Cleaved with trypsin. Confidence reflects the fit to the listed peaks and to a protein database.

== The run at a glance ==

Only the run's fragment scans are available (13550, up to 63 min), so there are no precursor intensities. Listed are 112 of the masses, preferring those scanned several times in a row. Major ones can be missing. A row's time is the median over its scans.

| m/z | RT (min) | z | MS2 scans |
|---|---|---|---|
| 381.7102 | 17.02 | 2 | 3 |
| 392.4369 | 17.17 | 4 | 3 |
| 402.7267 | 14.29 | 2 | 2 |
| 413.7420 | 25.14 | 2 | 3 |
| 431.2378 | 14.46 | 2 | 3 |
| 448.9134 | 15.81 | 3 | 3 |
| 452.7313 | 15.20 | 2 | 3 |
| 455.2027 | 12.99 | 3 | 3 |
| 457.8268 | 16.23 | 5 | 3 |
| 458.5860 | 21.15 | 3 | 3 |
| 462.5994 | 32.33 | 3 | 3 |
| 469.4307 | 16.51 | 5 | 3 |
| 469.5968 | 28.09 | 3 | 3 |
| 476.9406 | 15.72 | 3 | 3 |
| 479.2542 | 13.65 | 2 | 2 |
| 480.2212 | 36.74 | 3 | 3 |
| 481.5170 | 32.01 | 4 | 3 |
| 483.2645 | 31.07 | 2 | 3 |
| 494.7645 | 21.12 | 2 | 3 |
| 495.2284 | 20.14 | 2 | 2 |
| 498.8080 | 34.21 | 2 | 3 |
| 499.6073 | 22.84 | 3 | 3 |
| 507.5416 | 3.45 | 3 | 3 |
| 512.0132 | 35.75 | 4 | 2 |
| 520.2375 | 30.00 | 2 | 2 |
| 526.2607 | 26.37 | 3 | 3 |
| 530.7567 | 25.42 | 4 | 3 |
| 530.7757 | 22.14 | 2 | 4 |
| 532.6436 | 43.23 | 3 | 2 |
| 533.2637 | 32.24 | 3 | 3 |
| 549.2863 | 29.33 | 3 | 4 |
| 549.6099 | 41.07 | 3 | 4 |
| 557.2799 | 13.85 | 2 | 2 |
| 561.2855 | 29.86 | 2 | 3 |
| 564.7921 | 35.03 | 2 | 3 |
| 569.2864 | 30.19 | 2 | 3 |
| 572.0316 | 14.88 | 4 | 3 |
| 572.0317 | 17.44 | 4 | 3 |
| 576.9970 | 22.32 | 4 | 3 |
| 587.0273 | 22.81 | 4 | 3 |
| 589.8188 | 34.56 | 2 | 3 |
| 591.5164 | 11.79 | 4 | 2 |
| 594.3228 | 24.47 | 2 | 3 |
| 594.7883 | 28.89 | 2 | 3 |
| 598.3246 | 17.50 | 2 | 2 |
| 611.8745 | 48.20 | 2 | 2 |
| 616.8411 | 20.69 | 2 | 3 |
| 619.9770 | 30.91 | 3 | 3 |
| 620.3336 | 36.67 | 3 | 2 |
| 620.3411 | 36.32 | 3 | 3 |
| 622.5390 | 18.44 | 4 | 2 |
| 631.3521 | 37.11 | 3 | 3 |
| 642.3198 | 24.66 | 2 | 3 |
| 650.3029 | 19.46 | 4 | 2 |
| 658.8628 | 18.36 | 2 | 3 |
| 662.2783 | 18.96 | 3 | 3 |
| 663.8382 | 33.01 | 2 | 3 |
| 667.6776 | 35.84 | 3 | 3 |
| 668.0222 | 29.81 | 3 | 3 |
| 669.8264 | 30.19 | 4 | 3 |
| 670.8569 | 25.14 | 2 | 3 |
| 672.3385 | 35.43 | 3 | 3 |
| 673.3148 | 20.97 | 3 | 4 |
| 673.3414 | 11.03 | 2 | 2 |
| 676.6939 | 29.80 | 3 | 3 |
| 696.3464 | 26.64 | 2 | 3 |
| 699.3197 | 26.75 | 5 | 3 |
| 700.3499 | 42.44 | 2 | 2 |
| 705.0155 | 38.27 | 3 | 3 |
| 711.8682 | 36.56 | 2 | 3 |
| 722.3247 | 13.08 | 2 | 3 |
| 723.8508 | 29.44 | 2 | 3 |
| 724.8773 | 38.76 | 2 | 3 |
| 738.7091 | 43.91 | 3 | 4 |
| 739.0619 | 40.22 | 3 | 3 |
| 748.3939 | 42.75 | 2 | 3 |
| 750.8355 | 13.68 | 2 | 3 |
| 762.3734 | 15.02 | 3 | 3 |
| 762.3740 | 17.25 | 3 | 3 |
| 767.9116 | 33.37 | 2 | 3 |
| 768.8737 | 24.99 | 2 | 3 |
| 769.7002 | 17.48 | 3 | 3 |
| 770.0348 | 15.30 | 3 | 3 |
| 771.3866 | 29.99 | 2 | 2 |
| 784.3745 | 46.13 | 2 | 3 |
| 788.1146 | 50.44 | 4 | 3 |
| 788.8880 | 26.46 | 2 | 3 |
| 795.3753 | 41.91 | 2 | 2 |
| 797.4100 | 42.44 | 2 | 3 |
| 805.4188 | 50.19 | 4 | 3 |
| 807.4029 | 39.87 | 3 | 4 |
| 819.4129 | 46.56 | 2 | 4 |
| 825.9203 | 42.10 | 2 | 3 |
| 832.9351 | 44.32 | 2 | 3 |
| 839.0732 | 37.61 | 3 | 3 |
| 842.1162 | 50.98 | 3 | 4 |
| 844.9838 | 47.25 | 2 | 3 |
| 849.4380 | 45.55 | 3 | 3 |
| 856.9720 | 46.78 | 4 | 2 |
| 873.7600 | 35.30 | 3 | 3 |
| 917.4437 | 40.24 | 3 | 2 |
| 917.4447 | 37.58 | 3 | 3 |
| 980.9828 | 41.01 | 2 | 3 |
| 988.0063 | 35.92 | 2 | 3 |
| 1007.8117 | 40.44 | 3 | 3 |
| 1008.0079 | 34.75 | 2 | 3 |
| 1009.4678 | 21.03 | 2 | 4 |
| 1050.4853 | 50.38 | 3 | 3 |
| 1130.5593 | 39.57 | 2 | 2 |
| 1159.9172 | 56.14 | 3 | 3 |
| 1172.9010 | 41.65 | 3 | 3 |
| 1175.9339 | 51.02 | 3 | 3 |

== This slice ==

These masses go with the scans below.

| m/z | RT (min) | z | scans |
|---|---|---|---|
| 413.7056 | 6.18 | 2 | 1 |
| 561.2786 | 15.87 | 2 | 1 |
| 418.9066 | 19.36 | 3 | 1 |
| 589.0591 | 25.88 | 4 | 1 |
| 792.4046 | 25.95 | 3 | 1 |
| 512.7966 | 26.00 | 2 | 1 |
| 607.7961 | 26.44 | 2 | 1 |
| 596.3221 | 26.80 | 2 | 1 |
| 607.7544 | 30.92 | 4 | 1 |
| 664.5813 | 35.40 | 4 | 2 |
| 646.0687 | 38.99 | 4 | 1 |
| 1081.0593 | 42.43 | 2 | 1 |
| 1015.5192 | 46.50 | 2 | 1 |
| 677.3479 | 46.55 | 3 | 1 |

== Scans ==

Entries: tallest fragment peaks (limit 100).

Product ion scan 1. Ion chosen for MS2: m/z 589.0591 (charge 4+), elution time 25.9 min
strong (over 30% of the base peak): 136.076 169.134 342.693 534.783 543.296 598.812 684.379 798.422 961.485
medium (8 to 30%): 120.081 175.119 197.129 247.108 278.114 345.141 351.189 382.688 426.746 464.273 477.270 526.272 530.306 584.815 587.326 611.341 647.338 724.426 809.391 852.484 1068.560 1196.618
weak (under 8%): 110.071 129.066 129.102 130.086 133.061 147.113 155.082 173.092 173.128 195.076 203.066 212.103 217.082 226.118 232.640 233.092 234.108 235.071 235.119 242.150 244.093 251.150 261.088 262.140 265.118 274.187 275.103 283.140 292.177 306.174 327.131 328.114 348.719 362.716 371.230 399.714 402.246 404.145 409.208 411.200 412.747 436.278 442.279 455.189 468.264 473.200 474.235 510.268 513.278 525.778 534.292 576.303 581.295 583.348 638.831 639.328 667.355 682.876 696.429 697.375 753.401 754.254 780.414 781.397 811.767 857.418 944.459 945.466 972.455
Fragment annotation:
110.071,Imm-H
120.081,Imm-F
136.076,Imm-Y
155.082,int. PG
169.134,int. PV-28
175.119,y1
197.129,int. PV
212.103,int. NP
217.082,int. TD
226.118,int. QP
232.640,b4^2
242.150,b6^3
244.093,int. DQ
251.150,int. HL
274.187,y2
278.114,int. YN
283.140,int. PGQ
306.174,b5^2
327.131,int. QTD-18
342.693,y6^2
345.141,int. QTD
351.189,b3
362.716,b6^2
399.714,y7^2
402.246,y3
411.200,int. PGQQ
426.746,b7^2
436.278,a4
464.273,b4
468.264,b8-18^2
473.200,int. QTDQ
474.235,int. PVYN
477.270,b8^2
510.268,int. PGQQV
513.278,y4-17
525.778,b9-18^2
526.272,b9-17^2
530.306,y4
534.783,b9^2
583.348,a5
587.326,y5
598.812,b10^2
611.341,b5
638.831,b11-17^2
639.328,b11-17^2 iso1
647.338,b11^2
667.355,y6-17
684.379,y6
696.429,a6
724.426,b6
781.397,y7-17
798.422,y7
852.484,b7
944.459,y8-17
961.485,y8
1068.560,b9
1196.618,b10
Candidate peptides: {"RGHLFLQTDQPVYNPGQQVR": 0.99}

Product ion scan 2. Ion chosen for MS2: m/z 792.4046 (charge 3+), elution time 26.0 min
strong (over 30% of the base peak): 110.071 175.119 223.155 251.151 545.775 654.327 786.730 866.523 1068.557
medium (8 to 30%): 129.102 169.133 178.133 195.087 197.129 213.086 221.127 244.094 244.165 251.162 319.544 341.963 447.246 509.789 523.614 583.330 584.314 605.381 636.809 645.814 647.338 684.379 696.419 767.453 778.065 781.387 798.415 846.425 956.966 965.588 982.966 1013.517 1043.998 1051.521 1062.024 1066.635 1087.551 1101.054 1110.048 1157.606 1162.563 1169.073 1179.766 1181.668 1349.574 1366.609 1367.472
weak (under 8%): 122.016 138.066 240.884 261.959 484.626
Fragment annotation:
110.071,Imm-H
175.119,y1
447.246,b4-17
545.775,b9^2
684.379,y6
781.387,y7-17
786.730,p-17^3
798.415,y7
846.425,b14^2
1051.521,b18^2
1101.054,b19^2
1110.048,y19^2
1157.606,y10
Candidate peptides: {"RGHLFLQTDQPVYNPGQQVR plus a sodium ion in place of a proton (+21.982 Da), site not determined": 0.40, "another sequence or form": 0.60}

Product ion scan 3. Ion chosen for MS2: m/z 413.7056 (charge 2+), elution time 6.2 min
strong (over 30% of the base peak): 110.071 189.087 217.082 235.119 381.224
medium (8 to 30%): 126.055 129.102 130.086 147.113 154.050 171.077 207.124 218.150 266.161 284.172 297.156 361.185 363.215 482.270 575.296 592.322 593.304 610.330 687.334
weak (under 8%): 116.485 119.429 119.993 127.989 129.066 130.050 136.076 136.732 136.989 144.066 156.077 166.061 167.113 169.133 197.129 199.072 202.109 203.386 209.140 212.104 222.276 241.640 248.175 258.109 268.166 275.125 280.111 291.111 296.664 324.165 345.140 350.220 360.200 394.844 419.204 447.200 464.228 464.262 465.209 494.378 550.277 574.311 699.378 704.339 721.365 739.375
Fragment annotation:
110.071,Imm-H
129.102,y1-18
130.086,y1-17
147.113,y1
189.087,a2
199.072,b2-18
207.124,int. PH-28
217.082,b2
235.119,int. PH
241.640,y4^2
258.109,int. EQ
266.161,y2-18
284.172,y2
296.664,y5-18^2
297.156,y5-17^2
345.140,b3
361.185,y6-18^2
363.215,y3-18
381.224,y3
464.228,int. QTPH
464.262,y4-18
482.270,y4
592.322,y5-18
593.304,y5-17
610.330,y5
721.365,y6-18
739.375,y6
Candidate peptides: {"SEQTPHK": 0.99}

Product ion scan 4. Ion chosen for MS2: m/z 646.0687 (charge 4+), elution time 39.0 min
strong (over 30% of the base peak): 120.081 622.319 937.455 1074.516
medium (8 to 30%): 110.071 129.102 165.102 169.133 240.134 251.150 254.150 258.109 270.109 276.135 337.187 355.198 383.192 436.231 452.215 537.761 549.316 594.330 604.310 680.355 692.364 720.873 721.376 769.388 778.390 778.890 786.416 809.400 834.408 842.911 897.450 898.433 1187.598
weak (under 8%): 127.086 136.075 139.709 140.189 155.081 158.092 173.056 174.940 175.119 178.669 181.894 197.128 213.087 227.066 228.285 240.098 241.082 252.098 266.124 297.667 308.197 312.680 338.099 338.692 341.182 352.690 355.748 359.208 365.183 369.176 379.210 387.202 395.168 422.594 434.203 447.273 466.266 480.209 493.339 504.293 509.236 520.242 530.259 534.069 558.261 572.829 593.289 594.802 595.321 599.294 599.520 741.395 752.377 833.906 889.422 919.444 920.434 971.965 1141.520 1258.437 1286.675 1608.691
Fragment annotation:
110.071,Imm-H
120.081,Imm-F
127.086,int. GP-28
155.081,int. GP
158.092,y1-17
169.133,int. PV-28
173.056,int. DG
175.119,y1
197.128,int. PV
213.087,int. PD
240.098,int. QE-18
240.134,b2
251.150,int. IH
254.150,int. GPV
258.109,int. QE
266.124,int. HQ
270.109,int. PDG
276.135,int. FQ
337.187,b3
341.182,int. KPD
369.176,int. DGPV
379.210,y3
383.192,int. PDGI
395.168,int. HQE
434.203,b4-18
436.231,y4
447.273,int. PVIH
452.215,b4
509.236,b5
530.259,int. PDGIF
537.761,y9^2
549.316,y5
604.310,b6-18
622.319,b6
680.355,y6
692.364,y12^2
720.873,y13^2
721.376,y13^2 iso1
741.395,a7
769.388,b7
778.390,y14^2
778.890,y14^2 iso1
809.400,y7
833.906,y15-18^2
834.408,y15-18^2 iso1
842.911,y15^2
897.450,b8
898.433,y16-17^2
919.444,y8-18
920.434,y8-17
937.455,y8
971.965,y17-17^2
1074.516,y9
1141.520,b10
1187.598,y10
1286.675,y11
Candidate peptides: {"(pyro)-QKPDGIFQEDGPVIHQEMIGGFR": 0.99}

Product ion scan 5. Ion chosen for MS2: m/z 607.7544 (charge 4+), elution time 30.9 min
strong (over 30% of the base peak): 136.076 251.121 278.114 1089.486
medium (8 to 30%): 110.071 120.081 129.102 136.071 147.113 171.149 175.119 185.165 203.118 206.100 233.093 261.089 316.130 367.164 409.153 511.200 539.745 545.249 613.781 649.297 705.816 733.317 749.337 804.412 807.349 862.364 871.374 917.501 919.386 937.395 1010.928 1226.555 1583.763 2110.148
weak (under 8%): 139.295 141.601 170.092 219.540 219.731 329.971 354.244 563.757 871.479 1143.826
Fragment annotation:
110.071,Imm-H
120.081,Imm-F
136.076,Imm-Y
175.119,y1
261.089,b2-17
278.114,b2
367.164,y5^2
409.153,b3
545.249,y9^2
613.781,y10^2
649.297,y11^2
733.317,y5
749.337,y13^2
862.364,y6
871.374,y15^2
919.386,y7
1089.486,y9
1226.555,y10
Candidate peptides: {"YNMFMEDAEAHGIGEHNFC(cam)R": 0.99}

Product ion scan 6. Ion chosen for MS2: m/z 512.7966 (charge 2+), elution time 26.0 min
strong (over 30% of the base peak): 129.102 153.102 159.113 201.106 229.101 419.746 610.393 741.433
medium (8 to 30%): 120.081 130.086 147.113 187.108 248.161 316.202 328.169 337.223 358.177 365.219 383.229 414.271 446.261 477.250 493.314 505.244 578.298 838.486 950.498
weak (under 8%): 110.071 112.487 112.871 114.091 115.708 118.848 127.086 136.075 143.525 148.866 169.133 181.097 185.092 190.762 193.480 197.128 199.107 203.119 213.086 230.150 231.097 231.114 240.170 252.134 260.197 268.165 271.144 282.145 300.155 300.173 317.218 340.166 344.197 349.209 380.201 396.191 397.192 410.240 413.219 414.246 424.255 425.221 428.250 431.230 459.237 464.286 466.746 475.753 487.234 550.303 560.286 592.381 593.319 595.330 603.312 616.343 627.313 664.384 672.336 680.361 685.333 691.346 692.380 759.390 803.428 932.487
Fragment annotation:
129.102,y1-18
130.086,y1-17
147.113,y1
159.113,a2
187.108,b2
252.134,int. PPG
260.197,y2
268.165,int. PGI
317.218,y3
328.169,int. VPM
365.219,int. PPGI
397.192,b4-18
414.271,y4
419.746,y8^2
425.221,int. PMVP
610.393,y6
741.433,y7
838.486,y8
Candidate peptides: {"SVPMVPPGIK": 0.95}

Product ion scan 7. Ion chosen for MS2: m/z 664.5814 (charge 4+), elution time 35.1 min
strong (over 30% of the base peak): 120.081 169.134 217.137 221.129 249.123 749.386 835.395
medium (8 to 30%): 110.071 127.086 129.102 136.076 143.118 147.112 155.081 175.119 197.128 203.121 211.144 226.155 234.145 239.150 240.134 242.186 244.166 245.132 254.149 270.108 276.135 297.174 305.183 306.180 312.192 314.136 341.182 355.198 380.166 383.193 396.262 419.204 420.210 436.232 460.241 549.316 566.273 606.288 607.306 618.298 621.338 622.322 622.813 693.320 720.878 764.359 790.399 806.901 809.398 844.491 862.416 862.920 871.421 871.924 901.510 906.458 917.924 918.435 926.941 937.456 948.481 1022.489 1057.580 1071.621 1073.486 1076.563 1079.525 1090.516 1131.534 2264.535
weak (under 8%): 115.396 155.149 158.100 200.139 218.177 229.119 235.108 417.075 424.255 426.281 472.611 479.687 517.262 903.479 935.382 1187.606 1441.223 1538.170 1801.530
Relative to scan 4, the neutral mass is about 74.05 Da heavier. The peaks in common include that scan's y1, y4, y5, y7 and y8.
Fragment annotation:
110.071,Imm-H
120.081,b2-18^2
175.119,y1
239.150,b2-18
240.134,b2-17
254.149,int. GPV
270.108,int. PDG
341.182,int. KPD
383.193,int. PDGI
419.204,y4-17
436.232,y4
549.316,y5
566.273,y9^2
621.338,b6-18
622.322,b6-17
622.813,y10^2
720.878,y12^2
749.386,y13^2
806.901,y14^2
809.398,y7
862.416,y15-18^2
862.920,y15-18^2 iso1
871.421,y15^2
871.924,y15^2 iso1
926.941,y16-17^2
937.456,y8
1131.534,y9
Candidate peptides: {"QKPDGIFQEDGPVIH(cam)QEMIGGFR": 0.90}

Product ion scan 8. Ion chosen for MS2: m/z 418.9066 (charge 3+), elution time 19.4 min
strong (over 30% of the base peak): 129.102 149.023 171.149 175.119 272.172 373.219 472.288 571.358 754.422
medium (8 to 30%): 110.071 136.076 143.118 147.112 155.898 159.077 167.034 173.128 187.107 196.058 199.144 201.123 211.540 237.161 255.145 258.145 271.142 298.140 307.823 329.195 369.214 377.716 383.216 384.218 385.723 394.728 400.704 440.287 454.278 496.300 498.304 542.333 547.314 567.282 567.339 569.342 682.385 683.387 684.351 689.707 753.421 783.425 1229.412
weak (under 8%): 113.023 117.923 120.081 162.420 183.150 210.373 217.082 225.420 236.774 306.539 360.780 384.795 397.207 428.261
Fragment annotation:
175.119,y1
237.161,b2-17
255.145,y2-17
272.172,y2
369.214,b3
373.219,y3
383.216,b7-18^2
454.278,y4-18
472.288,y4
571.358,y5
682.385,y6-18
684.351,b6
783.425,b7
Candidate peptides: {"(+26)-VKDVSEVVTPR": 0.85, "another sequence or form": 0.15}

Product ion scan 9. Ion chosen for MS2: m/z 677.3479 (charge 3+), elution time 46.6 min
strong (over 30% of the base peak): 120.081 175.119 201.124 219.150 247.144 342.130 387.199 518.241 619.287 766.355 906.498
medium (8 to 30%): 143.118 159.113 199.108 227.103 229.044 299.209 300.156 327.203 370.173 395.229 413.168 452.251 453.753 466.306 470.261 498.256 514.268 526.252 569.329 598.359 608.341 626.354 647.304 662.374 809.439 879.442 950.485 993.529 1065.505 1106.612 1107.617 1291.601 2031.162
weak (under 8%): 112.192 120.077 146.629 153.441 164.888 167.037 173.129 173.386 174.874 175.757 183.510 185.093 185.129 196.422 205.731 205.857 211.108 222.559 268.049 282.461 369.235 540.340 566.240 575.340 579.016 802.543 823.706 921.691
Fragment annotation:
120.081,Imm-F
175.119,y1
185.129,int. AL
199.108,int. PE-28
201.124,a2
211.108,b2-18
227.103,int. PE
300.156,b3
327.203,int. LGVG
342.130,int. PED
370.173,y3-17
387.199,y3
395.229,b4-18
413.168,int. PEDA
452.251,b5-18
470.261,b5
518.241,y4
526.252,int. PEDAI
569.329,b6
598.359,a7
608.341,b7-18
619.287,y5
626.354,b7
766.355,y6
879.442,y7
950.485,y8
1065.505,y9
1291.601,y11
Candidate peptides: {"EVALGVGIPEDAIFTMPDR": 0.99}
Another precursor seems to contribute: FVLSPFSLDLSK (2+, m/z 676.88): b2 247.144, y5 575.340, y6 662.374, y7 809.439, y8 906.498, y9 993.529, y10 1106.612

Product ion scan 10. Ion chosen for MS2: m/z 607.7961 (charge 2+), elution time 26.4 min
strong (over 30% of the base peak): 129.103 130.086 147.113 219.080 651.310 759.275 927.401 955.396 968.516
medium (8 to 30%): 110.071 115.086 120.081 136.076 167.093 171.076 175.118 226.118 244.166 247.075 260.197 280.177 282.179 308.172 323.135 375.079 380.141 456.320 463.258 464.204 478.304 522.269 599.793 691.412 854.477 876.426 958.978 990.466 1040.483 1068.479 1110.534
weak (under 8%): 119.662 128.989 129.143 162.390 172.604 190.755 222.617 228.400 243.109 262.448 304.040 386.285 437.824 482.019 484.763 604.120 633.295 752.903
Fragment annotation: no ion series assigned
Candidate peptides: unknown

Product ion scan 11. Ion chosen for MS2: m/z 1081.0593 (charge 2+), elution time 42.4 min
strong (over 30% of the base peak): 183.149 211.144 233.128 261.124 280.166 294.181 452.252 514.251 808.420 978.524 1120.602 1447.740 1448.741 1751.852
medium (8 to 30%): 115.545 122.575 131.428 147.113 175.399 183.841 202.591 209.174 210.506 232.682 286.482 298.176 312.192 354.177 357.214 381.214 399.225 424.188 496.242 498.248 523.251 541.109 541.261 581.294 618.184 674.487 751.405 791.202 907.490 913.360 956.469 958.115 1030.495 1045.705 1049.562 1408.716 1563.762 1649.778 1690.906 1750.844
Fragment annotation:
147.113,y1
280.166,b3-18
294.181,y2
298.176,b3
312.192,int. PIT
381.214,y3
399.225,int. SPIT
452.252,y4
514.251,int. PITSD
541.261,int. PTEAAA
581.294,y5
751.405,y7
808.420,y8
907.490,y9
978.524,y10
1049.562,y11
1120.602,y12
1447.740,y15
1448.741,y15 iso1
1750.844,y18
1751.852,y18 iso1
Candidate peptides: {"LSPITSDPTEAAAVGAVEASFK": 0.98}

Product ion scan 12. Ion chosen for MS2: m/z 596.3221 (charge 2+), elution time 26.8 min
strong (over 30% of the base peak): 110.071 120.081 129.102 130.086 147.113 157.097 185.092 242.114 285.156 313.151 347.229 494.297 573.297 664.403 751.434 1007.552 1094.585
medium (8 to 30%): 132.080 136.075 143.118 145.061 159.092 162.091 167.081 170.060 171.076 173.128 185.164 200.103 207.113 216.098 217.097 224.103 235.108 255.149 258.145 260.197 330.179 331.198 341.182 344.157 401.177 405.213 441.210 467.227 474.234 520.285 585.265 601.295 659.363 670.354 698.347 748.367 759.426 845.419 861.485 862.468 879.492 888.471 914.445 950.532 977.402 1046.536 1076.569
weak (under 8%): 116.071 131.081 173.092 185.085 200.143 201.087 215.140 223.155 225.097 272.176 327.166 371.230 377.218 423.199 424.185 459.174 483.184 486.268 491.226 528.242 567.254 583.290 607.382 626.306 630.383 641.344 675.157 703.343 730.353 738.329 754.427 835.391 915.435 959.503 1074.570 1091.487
Fragment annotation:
120.081,Imm-F
129.102,y1-18
130.086,y1-17
145.061,int. SG
147.113,y1
157.097,a2
167.081,b2-18
185.092,b2
200.103,int. AQ
207.113,int. FS-28
216.098,int. QS
217.097,int. FS-18
224.103,b3-18
235.108,int. FS
242.114,b3
258.145,int. SGI
260.197,y2
285.156,a4
313.151,b4
344.157,int. SGAQ
347.229,y3
405.213,int. SGIF
423.199,b5-18
424.185,b5-17
441.210,b5
494.297,y4
528.242,b6
567.254,b7-18
585.265,b7
607.382,y5
664.403,y6
670.354,a8
698.347,b8
751.434,y7
845.419,b9
861.485,y8-18
862.468,y8-17
879.492,y8
914.445,b10-18
950.532,y9
1007.552,y10
1076.569,y11-18
1094.585,y11
Candidate peptides: {"PSGAQSGIFSIK": 0.99}

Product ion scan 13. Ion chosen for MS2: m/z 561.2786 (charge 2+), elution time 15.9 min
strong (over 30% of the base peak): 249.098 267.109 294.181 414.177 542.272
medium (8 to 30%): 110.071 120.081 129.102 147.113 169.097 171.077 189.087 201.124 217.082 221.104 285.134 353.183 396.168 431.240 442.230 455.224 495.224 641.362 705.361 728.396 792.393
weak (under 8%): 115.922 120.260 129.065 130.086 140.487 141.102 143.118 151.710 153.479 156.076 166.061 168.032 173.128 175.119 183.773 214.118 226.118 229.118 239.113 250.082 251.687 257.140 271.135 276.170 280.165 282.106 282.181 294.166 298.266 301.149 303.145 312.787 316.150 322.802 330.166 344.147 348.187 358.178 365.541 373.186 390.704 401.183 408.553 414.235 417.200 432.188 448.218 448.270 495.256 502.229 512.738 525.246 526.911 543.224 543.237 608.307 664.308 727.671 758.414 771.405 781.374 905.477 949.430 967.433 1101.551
Fragment annotation:
129.102,y1-18
130.086,y1-17
147.113,y1
189.087,a2
217.082,b2
330.166,b3
348.187,y3
353.183,y6^2
417.200,b4
495.224,y4
608.307,y5
641.362,y6-64
705.361,y6
728.396,y7-64
792.393,y7
905.477,y8
Candidate peptides: {"TDISPLM(ox)NSK": 0.99}

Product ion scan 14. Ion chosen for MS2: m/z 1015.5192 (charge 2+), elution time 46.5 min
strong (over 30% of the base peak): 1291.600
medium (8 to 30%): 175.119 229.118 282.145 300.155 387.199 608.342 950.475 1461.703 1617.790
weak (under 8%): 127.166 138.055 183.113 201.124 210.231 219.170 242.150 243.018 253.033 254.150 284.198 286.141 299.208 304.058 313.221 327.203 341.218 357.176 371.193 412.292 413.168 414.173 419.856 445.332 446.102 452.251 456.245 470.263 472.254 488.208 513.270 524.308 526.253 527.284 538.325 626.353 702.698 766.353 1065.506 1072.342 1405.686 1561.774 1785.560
The same neutral mass as scan 9, in a different charge state and at about the same time. Shared peaks include that scan's b5, b7, y1, y3, y6, y8, y9 and y11.
Fragment annotation:
175.119,y1
201.124,a2
229.118,b2
242.150,int. ALG
282.145,b3-18
284.198,int. VAL
300.155,b3
327.203,int. LGVG
341.218,int. VALG
387.199,y3
413.168,int. PEDA
452.251,b5-18
470.263,b5
526.253,int. PEDAI
608.342,b7-18
626.353,b7
766.353,y6
950.475,y8
1065.506,y9
1291.600,y11
1461.703,y13
1617.790,y15
Candidate peptides: {"EVALGVGIPEDAIFTMPDR": 0.99}

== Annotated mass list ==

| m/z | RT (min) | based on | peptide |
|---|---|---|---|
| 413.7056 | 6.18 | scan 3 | SEQTPHK |
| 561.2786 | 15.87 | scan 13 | TDISPLM(ox)NSK |
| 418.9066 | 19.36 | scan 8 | (+26)-VKDVSEVVTPR |
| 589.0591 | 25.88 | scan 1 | RGHLFLQTDQPVYNPGQQVR |
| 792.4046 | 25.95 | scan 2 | RGHLFLQTDQPVYNPGQQVR and a sodium ion in place of a proton (+21.982 Da), position not fixed by the fragments (only a guess) |
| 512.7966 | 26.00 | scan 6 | SVPMVPPGIK |
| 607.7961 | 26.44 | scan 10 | not assigned |
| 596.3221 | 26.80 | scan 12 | PSGAQSGIFSIK |
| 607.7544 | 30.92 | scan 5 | YNMFMEDAEAHGIGEHNFC(cam)R |
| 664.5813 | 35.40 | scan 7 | QKPDGIFQEDGPVIH(cam)QEMIGGFR |
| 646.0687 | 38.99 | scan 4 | (pyro)-QKPDGIFQEDGPVIHQEMIGGFR |
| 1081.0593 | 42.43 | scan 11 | LSPITSDPTEAAAVGAVEASFK |
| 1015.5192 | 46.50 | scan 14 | EVALGVGIPEDAIFTMPDR |
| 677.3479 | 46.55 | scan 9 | EVALGVGIPEDAIFTMPDR |